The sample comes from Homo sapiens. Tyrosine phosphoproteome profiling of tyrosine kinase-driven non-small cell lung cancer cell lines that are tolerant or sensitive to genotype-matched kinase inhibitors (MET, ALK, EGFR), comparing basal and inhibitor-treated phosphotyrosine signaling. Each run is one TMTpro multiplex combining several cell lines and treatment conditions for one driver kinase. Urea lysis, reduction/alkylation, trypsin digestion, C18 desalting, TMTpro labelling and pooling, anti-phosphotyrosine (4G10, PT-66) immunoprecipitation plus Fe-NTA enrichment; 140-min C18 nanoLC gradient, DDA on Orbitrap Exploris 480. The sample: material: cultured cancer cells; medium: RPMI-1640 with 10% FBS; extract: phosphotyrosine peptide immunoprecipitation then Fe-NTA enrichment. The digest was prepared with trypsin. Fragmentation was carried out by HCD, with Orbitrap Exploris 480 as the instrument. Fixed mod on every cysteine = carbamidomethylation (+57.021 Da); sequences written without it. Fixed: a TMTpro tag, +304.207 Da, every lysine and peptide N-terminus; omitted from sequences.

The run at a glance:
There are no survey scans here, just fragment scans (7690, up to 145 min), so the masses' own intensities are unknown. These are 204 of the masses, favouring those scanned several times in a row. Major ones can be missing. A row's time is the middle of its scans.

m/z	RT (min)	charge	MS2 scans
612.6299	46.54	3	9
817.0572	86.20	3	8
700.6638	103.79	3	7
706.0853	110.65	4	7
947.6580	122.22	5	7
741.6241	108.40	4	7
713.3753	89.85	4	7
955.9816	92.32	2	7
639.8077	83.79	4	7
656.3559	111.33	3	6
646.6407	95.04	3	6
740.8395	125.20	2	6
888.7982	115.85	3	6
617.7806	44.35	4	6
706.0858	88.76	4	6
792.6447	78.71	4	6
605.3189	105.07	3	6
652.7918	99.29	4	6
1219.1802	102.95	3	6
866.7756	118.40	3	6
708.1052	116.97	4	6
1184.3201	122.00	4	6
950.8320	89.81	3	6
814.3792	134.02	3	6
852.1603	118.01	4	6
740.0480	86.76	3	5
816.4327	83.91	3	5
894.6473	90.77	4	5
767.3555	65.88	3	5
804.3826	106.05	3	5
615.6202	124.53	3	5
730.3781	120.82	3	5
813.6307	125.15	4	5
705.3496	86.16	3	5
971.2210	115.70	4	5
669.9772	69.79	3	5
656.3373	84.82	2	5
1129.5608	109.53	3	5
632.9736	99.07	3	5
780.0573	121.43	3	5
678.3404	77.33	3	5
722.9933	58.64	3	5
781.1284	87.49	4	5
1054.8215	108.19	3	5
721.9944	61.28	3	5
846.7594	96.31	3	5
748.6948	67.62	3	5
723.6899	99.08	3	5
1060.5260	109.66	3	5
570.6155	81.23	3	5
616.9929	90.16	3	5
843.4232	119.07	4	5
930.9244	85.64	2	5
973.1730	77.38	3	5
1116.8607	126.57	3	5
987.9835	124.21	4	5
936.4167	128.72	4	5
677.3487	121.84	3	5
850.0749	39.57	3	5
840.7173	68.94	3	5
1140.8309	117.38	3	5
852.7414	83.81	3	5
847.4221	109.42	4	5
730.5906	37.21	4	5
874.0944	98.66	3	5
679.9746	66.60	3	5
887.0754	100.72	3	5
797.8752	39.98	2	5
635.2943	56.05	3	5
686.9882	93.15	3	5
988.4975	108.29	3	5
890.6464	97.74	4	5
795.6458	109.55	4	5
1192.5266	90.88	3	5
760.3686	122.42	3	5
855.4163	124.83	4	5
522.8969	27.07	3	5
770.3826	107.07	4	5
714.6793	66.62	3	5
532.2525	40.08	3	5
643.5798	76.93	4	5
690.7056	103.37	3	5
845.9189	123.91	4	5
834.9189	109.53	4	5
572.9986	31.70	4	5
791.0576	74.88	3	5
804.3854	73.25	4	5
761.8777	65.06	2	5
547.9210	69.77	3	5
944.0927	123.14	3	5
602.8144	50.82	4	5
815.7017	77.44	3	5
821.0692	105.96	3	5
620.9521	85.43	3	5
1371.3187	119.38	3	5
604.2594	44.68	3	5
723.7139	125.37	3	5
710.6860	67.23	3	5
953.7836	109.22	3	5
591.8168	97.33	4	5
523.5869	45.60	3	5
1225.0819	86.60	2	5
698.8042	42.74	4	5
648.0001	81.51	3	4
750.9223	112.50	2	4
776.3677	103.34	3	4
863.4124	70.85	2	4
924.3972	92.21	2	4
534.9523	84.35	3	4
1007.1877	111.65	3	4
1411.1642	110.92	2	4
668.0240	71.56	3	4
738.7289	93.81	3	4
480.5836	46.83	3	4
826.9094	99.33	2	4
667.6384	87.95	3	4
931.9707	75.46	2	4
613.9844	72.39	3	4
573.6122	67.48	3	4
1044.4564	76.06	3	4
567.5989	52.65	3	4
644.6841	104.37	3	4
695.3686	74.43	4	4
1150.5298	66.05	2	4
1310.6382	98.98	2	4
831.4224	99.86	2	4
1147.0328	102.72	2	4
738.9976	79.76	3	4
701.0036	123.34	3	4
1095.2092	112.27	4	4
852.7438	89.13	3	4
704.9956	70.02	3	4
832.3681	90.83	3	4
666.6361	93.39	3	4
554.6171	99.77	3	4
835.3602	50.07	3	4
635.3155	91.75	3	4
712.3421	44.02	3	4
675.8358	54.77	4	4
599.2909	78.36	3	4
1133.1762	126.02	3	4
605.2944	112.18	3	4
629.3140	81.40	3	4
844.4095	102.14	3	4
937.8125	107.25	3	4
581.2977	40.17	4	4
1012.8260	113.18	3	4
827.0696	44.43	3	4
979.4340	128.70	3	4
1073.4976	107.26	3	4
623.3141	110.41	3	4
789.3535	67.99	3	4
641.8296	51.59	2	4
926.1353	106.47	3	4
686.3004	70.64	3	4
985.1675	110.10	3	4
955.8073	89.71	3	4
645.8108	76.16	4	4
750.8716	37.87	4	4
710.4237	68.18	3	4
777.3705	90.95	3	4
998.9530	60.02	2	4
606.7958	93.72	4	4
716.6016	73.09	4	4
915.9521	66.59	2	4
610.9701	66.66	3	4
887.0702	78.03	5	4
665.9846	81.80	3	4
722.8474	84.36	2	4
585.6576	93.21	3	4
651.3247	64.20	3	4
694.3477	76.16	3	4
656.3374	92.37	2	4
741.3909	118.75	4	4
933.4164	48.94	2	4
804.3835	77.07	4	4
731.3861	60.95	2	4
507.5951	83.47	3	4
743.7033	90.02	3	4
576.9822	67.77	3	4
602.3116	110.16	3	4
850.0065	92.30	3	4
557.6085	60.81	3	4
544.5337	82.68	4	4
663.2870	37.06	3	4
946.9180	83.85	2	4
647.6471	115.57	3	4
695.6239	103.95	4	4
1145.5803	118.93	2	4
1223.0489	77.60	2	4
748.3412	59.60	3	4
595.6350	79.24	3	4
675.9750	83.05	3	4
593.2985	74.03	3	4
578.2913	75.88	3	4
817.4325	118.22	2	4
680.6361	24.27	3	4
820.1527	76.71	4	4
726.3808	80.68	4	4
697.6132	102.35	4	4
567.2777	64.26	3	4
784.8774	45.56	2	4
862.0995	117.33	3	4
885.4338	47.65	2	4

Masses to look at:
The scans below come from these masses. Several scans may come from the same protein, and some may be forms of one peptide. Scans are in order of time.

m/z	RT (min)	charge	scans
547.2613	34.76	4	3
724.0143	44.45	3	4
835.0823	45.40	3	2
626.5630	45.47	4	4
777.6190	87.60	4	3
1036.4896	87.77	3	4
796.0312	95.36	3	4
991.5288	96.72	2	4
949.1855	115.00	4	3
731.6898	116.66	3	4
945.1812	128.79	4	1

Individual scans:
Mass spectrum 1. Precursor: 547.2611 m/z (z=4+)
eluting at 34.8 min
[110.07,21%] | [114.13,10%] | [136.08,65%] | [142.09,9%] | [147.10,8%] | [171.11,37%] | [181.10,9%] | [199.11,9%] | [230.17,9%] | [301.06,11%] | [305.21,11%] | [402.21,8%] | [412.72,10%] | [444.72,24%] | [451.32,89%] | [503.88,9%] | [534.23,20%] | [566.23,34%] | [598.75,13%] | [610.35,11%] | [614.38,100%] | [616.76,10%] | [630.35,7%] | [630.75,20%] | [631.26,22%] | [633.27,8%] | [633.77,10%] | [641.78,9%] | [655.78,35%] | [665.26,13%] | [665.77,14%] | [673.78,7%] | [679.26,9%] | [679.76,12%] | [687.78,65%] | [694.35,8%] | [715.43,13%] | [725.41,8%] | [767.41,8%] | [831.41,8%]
First choice: M(ox)QNHGY(ph)ENPTYK (prob. 99%)
From: Amyloid beta precursor like protein 2 (APLP2, Q06481)
Fragment ions:
110.07,Imm-H
136.08,Imm-Y
171.11,internal-PT-CO
181.10,internal-PT-H2O
199.11,internal-PT
301.06,internal-GY(ph)
305.21,tag ion
444.72,b(5)^2+
451.32,y(1)
566.23,b(6)^2+
614.38,y(2)
630.35,b(3)-CH4SO
630.75,b(7)^2+
631.26,b(7)^2+ isotope
679.26,b(8)-NH3^2+
679.76,b(8)-NH3^2+ isotope
687.78,b(8)^2+
694.35,b(3)
715.43,y(3)
767.41,b(4)-CH4SO
831.41,b(4)

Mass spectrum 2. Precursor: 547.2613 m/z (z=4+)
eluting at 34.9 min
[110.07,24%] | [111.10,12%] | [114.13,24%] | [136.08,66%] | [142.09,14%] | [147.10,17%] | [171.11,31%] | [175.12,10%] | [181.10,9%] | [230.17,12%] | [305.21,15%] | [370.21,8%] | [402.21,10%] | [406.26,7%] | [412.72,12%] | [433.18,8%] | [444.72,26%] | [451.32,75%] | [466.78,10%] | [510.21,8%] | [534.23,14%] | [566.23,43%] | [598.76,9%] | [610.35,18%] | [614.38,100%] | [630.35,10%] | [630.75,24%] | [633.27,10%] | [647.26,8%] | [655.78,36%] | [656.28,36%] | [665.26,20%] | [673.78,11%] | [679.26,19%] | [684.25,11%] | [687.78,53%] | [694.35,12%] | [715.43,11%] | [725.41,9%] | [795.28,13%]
The same precursor as scan 1 and at about the same time. The peaks in common include scan 1's b(3), b(5)^2+, b(6)^2+, b(7)^2+, b(8)^2+, y(1), y(2) and y(3).
First choice: M(ox)QNHGY(ph)ENPTYK (prob. 99%)
From: Amyloid beta precursor like protein 2 (APLP2, Q06481)
Fragment ions:
110.07,Imm-H
136.08,Imm-Y
305.21,tag ion
444.72,b(5)^2+
451.32,y(1)
566.23,b(6)^2+
614.38,y(2)
630.35,b(3)-CH4SO
630.75,b(7)^2+
679.26,b(8)-NH3^2+
687.78,b(8)^2+
694.35,b(3)
715.43,y(3)

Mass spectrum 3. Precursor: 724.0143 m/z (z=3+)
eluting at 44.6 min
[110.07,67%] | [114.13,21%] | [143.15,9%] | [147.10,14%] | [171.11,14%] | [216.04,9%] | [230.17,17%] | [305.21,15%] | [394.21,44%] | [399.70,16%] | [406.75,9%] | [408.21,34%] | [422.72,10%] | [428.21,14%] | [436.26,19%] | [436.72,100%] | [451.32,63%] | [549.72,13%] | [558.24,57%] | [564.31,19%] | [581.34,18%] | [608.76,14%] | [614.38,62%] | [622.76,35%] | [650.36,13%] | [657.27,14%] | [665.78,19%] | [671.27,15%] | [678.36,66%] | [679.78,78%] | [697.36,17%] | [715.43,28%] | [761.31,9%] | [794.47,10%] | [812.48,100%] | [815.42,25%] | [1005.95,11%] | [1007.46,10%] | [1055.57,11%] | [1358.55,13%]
Compared with scan 1, the neutral mass is about 15.99 Da lighter. The peaks in common include that scan's y(1), y(2) and y(3). Shifted by that mass, divided by the ion's charge: scan 1's b(3) to 678.36, b(4) to 815.42, b(5)^2+ to 436.72, b(6)^2+ to 558.24, b(7)^2+ to 622.76.
First choice: MQNHGY(ph)ENPTYK (prob. 99%)
From: Amyloid beta precursor like protein 2 (APLP2, Q06481)
Fragment ions:
110.07,Imm-H
216.04,Imm-Y(ph)
305.21,tag ion
399.70,b(4)-NH3^2+
406.75,y(4)^2+
408.21,b(4)^2+
428.21,b(5)-NH3^2+
436.26,b(1)
436.72,b(5)^2+
451.32,y(1)
549.72,b(6)-NH3^2+
558.24,b(6)^2+
564.31,b(2)
614.38,y(2)
622.76,b(7)^2+
650.36,a(3)
671.27,b(8)-NH3^2+
678.36,b(3)
679.78,b(8)^2+
715.43,y(3)
794.47,y(4)-H2O
812.48,y(4)
815.42,b(4)
1055.57,y(6)
1358.55,b(8)

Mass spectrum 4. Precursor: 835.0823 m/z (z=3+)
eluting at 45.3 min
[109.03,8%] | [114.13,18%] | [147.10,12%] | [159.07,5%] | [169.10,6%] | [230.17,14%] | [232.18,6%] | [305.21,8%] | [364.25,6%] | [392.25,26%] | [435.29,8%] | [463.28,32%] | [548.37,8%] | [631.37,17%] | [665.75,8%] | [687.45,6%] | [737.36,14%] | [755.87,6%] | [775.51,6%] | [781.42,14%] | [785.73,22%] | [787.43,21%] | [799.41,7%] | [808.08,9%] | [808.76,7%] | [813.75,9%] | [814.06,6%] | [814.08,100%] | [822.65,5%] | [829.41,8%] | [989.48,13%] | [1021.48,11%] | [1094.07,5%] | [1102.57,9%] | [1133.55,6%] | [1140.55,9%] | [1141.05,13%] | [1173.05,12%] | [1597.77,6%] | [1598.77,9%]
First choice: SAPAM(ox)QSSGSFNY(ph)ARPK (prob. 85%)
From: Palladin (PALLD, Q8WX93)
Fragment ions:
305.21,tag ion
364.25,a(1)
392.25,b(1)
435.29,a(2)
463.28,b(2)
548.37,y(2)
631.37,b(4)
687.45,y(3)-NH3
755.87,y(10)^2+
775.51,y(4)
813.75,precursor-CH4SO^3+
829.41,precursor-NH3^3+
1597.77,y(11)
1598.77,y(11) isotope

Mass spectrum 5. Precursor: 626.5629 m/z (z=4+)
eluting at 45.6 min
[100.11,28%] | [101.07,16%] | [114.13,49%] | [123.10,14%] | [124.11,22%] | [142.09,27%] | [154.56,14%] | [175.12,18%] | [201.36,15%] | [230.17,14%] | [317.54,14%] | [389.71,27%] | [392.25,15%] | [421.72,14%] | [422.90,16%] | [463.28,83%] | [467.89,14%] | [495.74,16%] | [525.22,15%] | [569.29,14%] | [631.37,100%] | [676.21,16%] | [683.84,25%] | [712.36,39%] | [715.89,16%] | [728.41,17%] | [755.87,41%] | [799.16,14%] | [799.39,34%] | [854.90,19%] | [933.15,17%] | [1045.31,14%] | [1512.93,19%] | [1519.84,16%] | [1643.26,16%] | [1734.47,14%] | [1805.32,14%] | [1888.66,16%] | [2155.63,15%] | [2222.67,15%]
The same neutral mass as scan 4, in a different charge state and at about the same time. Recurring here: scan 4's b(1), b(2), b(4) and y(10)^2+.
First choice: SAPAM(ox)QSSGSFNY(ph)ARPK (prob. 90%)
From: Palladin (PALLD, Q8WX93)
Fragment ions:
101.07,Imm-Q
392.25,b(1)
463.28,b(2)
631.37,b(4)
683.84,y(8)^2+
712.36,y(9)^2+
755.87,y(10)^2+
799.39,y(11)^2+
854.90,y(12)-NH3^2+

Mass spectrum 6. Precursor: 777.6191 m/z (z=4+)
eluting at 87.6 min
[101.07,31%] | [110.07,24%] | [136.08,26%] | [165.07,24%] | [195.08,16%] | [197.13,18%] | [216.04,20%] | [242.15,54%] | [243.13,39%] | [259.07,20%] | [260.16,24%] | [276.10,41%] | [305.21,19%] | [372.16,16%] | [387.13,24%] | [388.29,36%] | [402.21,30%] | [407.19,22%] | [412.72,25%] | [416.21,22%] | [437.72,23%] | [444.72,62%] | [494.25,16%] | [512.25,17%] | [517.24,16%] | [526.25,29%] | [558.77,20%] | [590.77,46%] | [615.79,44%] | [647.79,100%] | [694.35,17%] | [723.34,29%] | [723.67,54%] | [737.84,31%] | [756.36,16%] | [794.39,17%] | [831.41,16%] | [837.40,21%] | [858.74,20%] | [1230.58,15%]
First choice: M(ox)QNHGYENPTY(ph)KYLEQM(ox)QI (prob. 40%); M(ox)QNHGYENPTYKY(ph)LEQM(ox)QI (prob. 35%); M(ox)QNHGYENPT(ph)YKYLEQM(ox)QI (prob. 25%)
Same sequence; the site is what is uncertain.
From: Amyloid beta precursor like protein 2 (APLP2, Q06481)
Fragment ions, assuming the first:
101.07,Imm-Q
110.07,Imm-H
136.08,Imm-Y
216.04,Imm-Y(ph)
242.15,y(2)-H2O
243.13,y(2)-NH3
260.16,y(2)
276.10,internal-QM(ox)
305.21,tag ion
407.19,y(3)
416.21,b(4)^2+
444.72,b(5)^2+
517.24,b(6)-H2O^2+
526.25,b(6)^2+
590.77,b(7)^2+
647.79,b(8)^2+
694.35,b(3)
723.34,b(12)^3+
723.67,b(12)^3+ isotope
737.84,b(10)-H2O^2+
831.41,b(4)
1230.58,b(8)-CH4SO

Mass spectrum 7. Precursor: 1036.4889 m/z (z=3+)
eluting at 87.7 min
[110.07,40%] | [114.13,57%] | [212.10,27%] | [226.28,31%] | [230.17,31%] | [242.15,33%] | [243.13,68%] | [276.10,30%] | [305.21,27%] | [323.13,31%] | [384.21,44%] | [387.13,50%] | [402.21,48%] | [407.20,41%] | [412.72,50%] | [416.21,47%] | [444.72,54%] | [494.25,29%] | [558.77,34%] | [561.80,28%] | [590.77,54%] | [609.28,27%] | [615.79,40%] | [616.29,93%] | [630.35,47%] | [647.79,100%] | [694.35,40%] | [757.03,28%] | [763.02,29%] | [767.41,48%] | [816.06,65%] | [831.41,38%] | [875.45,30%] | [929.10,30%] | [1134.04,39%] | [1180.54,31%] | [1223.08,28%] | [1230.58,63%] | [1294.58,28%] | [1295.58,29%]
First choice: M(ox)QNHGYENPTY(ph)KYLEQM(ox)QI (prob. 40%); M(ox)QNHGYENPTYKY(ph)LEQM(ox)QI (prob. 30%); M(ox)QNHGYENPT(ph)YKYLEQM(ox)QI (prob. 15%)
Same sequence; the site is what is uncertain.
From: Amyloid beta precursor like protein 2 (APLP2, Q06481)
Fragment ions, assuming the first:
110.07,Imm-H
242.15,y(2)-H2O
243.13,y(2)-NH3
305.21,tag ion
407.20,y(3)
416.21,b(4)^2+
444.72,b(5)^2+
590.77,b(7)^2+
630.35,b(3)-CH4SO
647.79,b(8)^2+
694.35,b(3)
767.41,b(4)-CH4SO
831.41,b(4)
1180.54,b(7)
1230.58,b(8)-CH4SO
1294.58,b(8)
1295.58,b(8) isotope

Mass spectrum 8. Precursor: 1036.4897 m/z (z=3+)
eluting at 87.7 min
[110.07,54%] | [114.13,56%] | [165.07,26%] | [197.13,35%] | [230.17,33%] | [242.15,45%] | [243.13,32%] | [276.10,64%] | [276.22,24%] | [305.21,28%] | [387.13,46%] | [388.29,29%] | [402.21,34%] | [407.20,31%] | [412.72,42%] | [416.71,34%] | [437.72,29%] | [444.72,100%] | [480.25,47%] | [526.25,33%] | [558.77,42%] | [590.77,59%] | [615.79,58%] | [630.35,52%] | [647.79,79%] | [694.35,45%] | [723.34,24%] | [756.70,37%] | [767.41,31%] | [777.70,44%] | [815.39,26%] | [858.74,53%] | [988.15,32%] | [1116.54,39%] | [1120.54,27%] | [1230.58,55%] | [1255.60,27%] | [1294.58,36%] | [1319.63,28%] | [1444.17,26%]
First choice: M(ox)QNHGYENPTY(ph)KYLEQM(ox)QI (prob. 45%); M(ox)QNHGYENPTYKY(ph)LEQM(ox)QI (prob. 35%); M(ox)QNHGYENPT(ph)YKYLEQM(ox)QI (prob. 5%)
Same sequence; the site is what is uncertain.
From: Amyloid beta precursor like protein 2 (APLP2, Q06481)
Fragment ions, assuming the first:
110.07,Imm-H
242.15,y(2)-H2O
243.13,y(2)-NH3
305.21,tag ion
407.20,y(3)
444.72,b(5)^2+
526.25,b(6)^2+
590.77,b(7)^2+
630.35,b(3)-CH4SO
647.79,b(8)^2+
694.35,b(3)
767.41,b(4)-CH4SO
1116.54,b(7)-CH4SO
1230.58,b(8)-CH4SO
1294.58,b(8)

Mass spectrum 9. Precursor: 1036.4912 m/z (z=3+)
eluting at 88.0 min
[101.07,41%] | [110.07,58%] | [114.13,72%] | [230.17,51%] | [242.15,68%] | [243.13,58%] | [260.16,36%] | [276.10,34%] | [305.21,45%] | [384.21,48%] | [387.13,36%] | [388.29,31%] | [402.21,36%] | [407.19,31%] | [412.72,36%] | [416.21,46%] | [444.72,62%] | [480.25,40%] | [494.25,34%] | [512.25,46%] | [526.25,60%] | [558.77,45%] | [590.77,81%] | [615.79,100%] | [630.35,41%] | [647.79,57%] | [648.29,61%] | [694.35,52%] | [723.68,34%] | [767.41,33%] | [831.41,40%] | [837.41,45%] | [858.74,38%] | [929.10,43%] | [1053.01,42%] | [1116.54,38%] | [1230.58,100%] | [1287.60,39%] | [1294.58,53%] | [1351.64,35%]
First choice: M(ox)QNHGYENPTY(ph)KYLEQM(ox)QI (prob. 45%); M(ox)QNHGYENPTYKY(ph)LEQM(ox)QI (prob. 35%); M(ox)QNHGYENPT(ph)YKYLEQM(ox)QI (prob. 10%)
Same sequence; the site is what is uncertain.
From: Amyloid beta precursor like protein 2 (APLP2, Q06481)
Fragment ions, assuming the first:
101.07,Imm-Q
110.07,Imm-H
242.15,y(2)-H2O
243.13,y(2)-NH3
260.16,y(2)
305.21,tag ion
407.19,y(3)
416.21,b(4)^2+
444.72,b(5)^2+
526.25,b(6)^2+
590.77,b(7)^2+
630.35,b(3)-CH4SO
647.79,b(8)^2+
648.29,b(8)^2+ isotope
694.35,b(3)
767.41,b(4)-CH4SO
831.41,b(4)
1116.54,b(7)-CH4SO
1230.58,b(8)-CH4SO
1294.58,b(8)

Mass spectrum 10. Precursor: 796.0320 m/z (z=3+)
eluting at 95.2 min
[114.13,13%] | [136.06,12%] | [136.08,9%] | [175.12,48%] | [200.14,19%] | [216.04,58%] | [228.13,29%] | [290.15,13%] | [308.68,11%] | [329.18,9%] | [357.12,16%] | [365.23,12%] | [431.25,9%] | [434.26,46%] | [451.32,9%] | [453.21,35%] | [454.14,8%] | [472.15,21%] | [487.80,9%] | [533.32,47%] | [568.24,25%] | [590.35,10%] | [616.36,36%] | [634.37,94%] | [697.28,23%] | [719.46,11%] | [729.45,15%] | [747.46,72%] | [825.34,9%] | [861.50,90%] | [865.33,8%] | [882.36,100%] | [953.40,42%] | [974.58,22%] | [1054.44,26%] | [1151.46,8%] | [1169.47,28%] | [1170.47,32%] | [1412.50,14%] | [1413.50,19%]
First choice: EVTLNLY(ph)DTAGQEDYDR (prob. 99%)
From: Rho-related GTP-binding protein RhoF (RHOF, Q9HBH0)
Fragment ions:
136.08,Imm-Y
175.12,y(1)
200.14,internal-LN-CO
216.04,Imm-Y(ph)
228.13,internal-LN
290.15,y(2)
329.18,internal-TLN
357.12,internal-LY(ph)
434.26,b(1)
453.21,y(3)
472.15,internal-LY(ph)D
533.32,b(2)
568.24,y(4)
616.36,b(3)-H2O
634.37,b(3)
697.28,y(5)
719.46,a(4)
729.45,b(4)-H2O
747.46,b(4)
825.34,y(6)
861.50,b(5)
865.33,y(7)-NH3
882.36,y(7)
953.40,y(8)
974.58,b(6)
1054.44,y(9)
1151.46,y(10)-H2O
1169.47,y(10)
1170.47,y(10) isotope
1412.50,y(11)
1413.50,y(11) isotope

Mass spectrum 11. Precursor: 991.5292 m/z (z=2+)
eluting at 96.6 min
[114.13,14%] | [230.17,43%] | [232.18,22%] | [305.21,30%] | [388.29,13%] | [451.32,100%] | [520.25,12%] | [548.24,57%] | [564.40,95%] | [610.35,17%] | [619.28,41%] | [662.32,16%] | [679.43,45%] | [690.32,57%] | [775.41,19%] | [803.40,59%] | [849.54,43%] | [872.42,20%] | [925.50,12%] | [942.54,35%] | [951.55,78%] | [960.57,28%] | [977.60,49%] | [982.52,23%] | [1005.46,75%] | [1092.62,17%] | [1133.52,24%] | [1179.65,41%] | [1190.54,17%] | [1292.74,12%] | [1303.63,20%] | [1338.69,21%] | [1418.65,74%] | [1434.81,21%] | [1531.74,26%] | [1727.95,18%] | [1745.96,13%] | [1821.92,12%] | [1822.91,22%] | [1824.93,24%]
First choice: Y(ph)AALSDQGLDIK (prob. 99%)
From: Palladin (PALLD, Q8WX93)
Fragment ions:
305.21,tag ion
451.32,y(1)
520.25,a(1)
548.24,b(1)
564.40,y(2)
619.28,b(2)
662.32,a(3)
679.43,y(3)
690.32,b(3)
775.41,a(4)
803.40,b(4)
849.54,y(5)
872.42,b(5)-H2O
942.54,precursor-H3PO4^2+
960.57,y(6)-NH3
977.60,y(6)
982.52,precursor-H2O^2+
1005.46,b(6)
1092.62,y(7)
1133.52,b(7)
1179.65,y(8)
1190.54,b(8)
1292.74,y(9)
1303.63,b(9)
1418.65,b(10)
1434.81,y(11)
1531.74,b(11)

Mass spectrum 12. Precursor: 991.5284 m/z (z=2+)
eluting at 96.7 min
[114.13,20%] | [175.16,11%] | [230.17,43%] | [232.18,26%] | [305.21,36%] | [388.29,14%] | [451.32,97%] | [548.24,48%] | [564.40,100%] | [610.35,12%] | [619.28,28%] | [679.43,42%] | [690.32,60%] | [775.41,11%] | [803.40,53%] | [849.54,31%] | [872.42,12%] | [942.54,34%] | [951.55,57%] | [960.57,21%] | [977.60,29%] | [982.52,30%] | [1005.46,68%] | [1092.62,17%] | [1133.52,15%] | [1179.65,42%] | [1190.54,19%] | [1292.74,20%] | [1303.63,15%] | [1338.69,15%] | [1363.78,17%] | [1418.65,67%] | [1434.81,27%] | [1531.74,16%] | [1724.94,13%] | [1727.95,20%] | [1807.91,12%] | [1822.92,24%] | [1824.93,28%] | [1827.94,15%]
The same precursor as scan 11 and at about the same time. The peaks in common include that scan's y(2), y(3), y(5), y(6), y(7), y(8), y(9) and y(11).
First choice: Y(ph)AALSDQGLDIK (prob. 99%)
From: Palladin (PALLD, Q8WX93)
Fragment ions:
305.21,tag ion
451.32,y(1)
548.24,b(1)
564.40,y(2)
619.28,b(2)
679.43,y(3)
690.32,b(3)
775.41,a(4)
803.40,b(4)
849.54,y(5)
872.42,b(5)-H2O
942.54,precursor-H3PO4^2+
960.57,y(6)-NH3
977.60,y(6)
982.52,precursor-H2O^2+
1005.46,b(6)
1092.62,y(7)
1133.52,b(7)
1179.65,y(8)
1190.54,b(8)
1292.74,y(9)
1303.63,b(9)
1363.78,y(10)
1418.65,b(10)
1434.81,y(11)
1531.74,b(11)

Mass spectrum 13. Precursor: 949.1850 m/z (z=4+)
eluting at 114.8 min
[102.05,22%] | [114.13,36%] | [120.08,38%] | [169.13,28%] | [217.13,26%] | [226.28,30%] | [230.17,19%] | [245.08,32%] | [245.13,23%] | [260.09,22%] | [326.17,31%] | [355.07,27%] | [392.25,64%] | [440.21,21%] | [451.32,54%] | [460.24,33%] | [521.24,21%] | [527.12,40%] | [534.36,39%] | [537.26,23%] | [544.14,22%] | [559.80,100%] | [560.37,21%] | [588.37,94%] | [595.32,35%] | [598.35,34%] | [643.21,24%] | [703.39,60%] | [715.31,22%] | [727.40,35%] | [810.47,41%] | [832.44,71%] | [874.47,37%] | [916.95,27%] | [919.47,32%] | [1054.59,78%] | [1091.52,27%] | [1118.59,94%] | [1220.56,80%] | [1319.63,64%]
First choice: SPVDESGDEVQY(ph)GDVPVENGM(ox)APFFEM(ox)K (prob. 99%)
From: Palladin (PALLD, Q8WX93)
Fragment ions:
102.05,Imm-E
120.08,Imm-F
217.13,internal-PF-CO
245.08,internal-DE
245.13,internal-PF
260.09,internal-SGD
326.17,internal-PVE
392.25,b(1)
440.21,internal-PVEN
451.32,y(1)
521.24,internal-PFFE
534.36,y(2)-CH4SO
544.14,internal-QY(ph)GD
559.80,y(6)^2+
560.37,a(3)
588.37,b(3)
595.32,y(7)^2+
598.35,y(2)
703.39,b(4)
727.40,y(3)
810.47,y(4)-CH4SO
832.44,b(5)
874.47,y(4)
916.95,y(13)^2+
919.47,b(6)
1054.59,y(6)-CH4SO
1091.52,b(8)
1118.59,y(6)
1220.56,b(9)
1319.63,b(10)

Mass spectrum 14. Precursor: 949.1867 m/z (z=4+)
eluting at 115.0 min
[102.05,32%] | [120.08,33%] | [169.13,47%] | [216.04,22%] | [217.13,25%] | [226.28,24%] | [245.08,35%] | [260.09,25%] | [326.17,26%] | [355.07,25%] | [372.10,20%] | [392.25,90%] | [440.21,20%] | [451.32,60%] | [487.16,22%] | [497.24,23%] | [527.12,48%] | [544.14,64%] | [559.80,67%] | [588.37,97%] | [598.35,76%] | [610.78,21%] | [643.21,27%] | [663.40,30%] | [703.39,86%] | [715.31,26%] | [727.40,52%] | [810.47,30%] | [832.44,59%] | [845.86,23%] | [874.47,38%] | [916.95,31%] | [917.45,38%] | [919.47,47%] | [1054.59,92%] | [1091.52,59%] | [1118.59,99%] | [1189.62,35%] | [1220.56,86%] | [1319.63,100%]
Same precursor as scan 13 and at about the same time. Shared peaks include scan 13's b(10), y(1), y(2), y(3), y(4), y(6), y(6)^2+ and y(13)^2+.
First choice: SPVDESGDEVQY(ph)GDVPVENGM(ox)APFFEM(ox)K (prob. 99%)
From: Palladin (PALLD, Q8WX93)
Fragment ions:
102.05,Imm-E
120.08,Imm-F
216.04,Imm-Y(ph)
245.08,internal-DE
260.09,internal-SGD
326.17,internal-PVE
372.10,internal-QY(ph)
392.25,b(1)
440.21,internal-PVEN
451.32,y(1)
497.24,internal-PVENG
544.14,internal-QY(ph)GD
559.80,y(6)^2+
588.37,b(3)
598.35,y(2)
663.40,y(3)-CH4SO
703.39,b(4)
727.40,y(3)
810.47,y(4)-CH4SO
832.44,b(5)
874.47,y(4)
916.95,y(13)^2+
917.45,y(13)^2+ isotope
919.47,b(6)
1054.59,y(6)-CH4SO
1091.52,b(8)
1118.59,y(6)
1189.62,y(7)
1220.56,b(9)
1319.63,b(10)

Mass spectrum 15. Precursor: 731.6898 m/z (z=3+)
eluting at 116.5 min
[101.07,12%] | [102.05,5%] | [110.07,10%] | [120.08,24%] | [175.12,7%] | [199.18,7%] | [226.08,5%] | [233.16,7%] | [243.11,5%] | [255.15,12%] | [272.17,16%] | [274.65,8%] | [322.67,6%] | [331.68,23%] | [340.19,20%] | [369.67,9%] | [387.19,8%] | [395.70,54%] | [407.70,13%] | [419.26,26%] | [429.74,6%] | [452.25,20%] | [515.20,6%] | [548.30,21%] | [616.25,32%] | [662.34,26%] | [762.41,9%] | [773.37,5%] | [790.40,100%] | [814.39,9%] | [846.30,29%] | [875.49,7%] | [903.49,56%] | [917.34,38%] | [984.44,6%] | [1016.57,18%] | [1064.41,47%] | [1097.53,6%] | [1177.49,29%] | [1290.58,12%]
First choice: NENQLIIFADDTY(ph)PR (prob. 99%)
From: Splicing factor 3B subunit 3 (SF3B3, Q15393)
Fragment ions:
101.07,Imm-Q
102.05,Imm-E
120.08,Imm-F
175.12,y(1)
243.11,internal-NQ
255.15,y(2)-NH3
272.17,y(2)
419.26,b(1)
515.20,y(3)
548.30,b(2)
616.25,y(4)
662.34,b(3)
762.41,a(4)
773.37,b(4)-NH3
790.40,b(4)
814.39,y(13)-H2O^2+
846.30,y(6)
875.49,a(5)
903.49,b(5)
917.34,y(7)
1016.57,b(6)
1064.41,y(8)
1177.49,y(9)
1290.58,y(10)

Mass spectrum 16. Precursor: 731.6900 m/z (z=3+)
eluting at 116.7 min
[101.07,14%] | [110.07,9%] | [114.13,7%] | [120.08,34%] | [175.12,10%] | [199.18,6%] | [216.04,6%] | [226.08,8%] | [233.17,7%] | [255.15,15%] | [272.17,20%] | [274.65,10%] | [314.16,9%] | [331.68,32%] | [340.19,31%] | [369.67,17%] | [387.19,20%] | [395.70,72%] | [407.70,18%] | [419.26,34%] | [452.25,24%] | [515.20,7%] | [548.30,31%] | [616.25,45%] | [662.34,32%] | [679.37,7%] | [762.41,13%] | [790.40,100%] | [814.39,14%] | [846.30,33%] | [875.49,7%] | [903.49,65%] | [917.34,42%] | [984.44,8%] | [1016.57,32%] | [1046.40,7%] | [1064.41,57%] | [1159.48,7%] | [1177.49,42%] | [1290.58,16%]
The same precursor as scan 15 and at about the same time. The peaks in common include scan 15's y(2), y(3), y(4), y(6), y(7), y(8), y(9) and y(10).
First choice: NENQLIIFADDTY(ph)PR (prob. 99%)
From: Splicing factor 3B subunit 3 (SF3B3, Q15393)
Fragment ions:
101.07,Imm-Q
120.08,Imm-F
175.12,y(1)
216.04,Imm-Y(ph)
255.15,y(2)-NH3
272.17,y(2)
419.26,b(1)
515.20,y(3)
548.30,b(2)
616.25,y(4)
662.34,b(3)
762.41,a(4)
790.40,b(4)
814.39,y(13)-H2O^2+
846.30,y(6)
875.49,a(5)
903.49,b(5)
917.34,y(7)
1016.57,b(6)
1046.40,y(8)-H2O
1064.41,y(8)
1159.48,y(9)-H2O
1177.49,y(9)
1290.58,y(10)

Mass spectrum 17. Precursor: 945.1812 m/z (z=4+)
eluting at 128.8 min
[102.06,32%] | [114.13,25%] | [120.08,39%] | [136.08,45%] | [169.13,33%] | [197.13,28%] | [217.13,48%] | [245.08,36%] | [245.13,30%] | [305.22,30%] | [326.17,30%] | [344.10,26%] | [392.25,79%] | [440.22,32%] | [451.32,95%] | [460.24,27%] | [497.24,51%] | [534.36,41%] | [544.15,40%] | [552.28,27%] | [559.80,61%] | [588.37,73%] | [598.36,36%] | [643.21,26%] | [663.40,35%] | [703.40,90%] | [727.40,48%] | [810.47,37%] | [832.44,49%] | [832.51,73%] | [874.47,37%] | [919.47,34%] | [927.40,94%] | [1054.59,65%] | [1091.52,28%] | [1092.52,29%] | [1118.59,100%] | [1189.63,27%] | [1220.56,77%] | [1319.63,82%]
Relative to scan 13, the neutral mass is about 16.02 Da lighter. Shared peaks include that scan's b(9), b(10), y(1), y(2), y(3), y(4), y(6) and y(6)^2+.
First choice: SPVDESGDEVQY(ph)GDVPVENGMAPFFEM(ox)K (prob. 99%)
From: Palladin (PALLD, Q8WX93)
Fragment ions:
102.06,Imm-E
120.08,Imm-F
136.08,Imm-Y
169.13,internal-PV-CO
197.13,internal-PV
217.13,internal-PF-CO
245.08,internal-DE
245.13,internal-PF
305.22,tag ion
326.17,internal-PVE
392.25,b(1)
440.22,internal-PVEN
451.32,y(1)
497.24,internal-PVENG
534.36,y(2)-CH4SO
544.15,internal-QY(ph)GD
559.80,y(6)^2+
588.37,b(3)
598.36,y(2)
663.40,y(3)-CH4SO
703.40,b(4)
727.40,y(3)
810.47,y(4)-CH4SO
832.44,b(5)
874.47,y(4)
919.47,b(6)
1054.59,y(6)-CH4SO
1091.52,b(8)
1092.52,b(8) isotope
1118.59,y(6)
1189.63,y(7)
1220.56,b(9)
1319.63,b(10)

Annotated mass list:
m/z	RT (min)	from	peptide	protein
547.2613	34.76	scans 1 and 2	M(ox)QNHGY(ph)ENPTYK	APLP2
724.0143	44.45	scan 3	MQNHGY(ph)ENPTYK	APLP2
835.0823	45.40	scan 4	SAPAM(ox)QSSGSFNY(ph)ARPK	PALLD
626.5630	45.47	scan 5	SAPAM(ox)QSSGSFNY(ph)ARPK	PALLD
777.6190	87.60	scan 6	M(ox)QNHGYENPTY(ph)KYLEQM(ox)QI (site uncertain)	APLP2
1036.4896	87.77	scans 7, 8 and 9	M(ox)QNHGYENPTY(ph)KYLEQM(ox)QI (site uncertain)	APLP2
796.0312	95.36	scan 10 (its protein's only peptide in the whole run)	EVTLNLY(ph)DTAGQEDYDR	RHOF (rests on one peptide)
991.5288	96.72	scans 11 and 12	Y(ph)AALSDQGLDIK	PALLD
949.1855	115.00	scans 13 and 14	SPVDESGDEVQY(ph)GDVPVENGM(ox)APFFEM(ox)K	PALLD
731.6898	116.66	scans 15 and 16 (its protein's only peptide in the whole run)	NENQLIIFADDTY(ph)PR	SF3B3 (rests on one peptide)
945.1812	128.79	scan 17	SPVDESGDEVQY(ph)GDVPVENGMAPFFEM(ox)K	PALLD

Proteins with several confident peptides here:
- Scans 1, 2, 3, 6, 7, 8 and 9: 2 peptides of Amyloid beta precursor like protein 2 (APLP2, Q06481). These scans cover residues 745-763 of its 763 residues.
- Scans 4, 5, 11, 12, 13, 14 and 17: 3 peptides of Palladin (PALLD, Q8WX93). These scans cover residues 719-735, 979-1006 and 1348-1359 of its 1383 residues.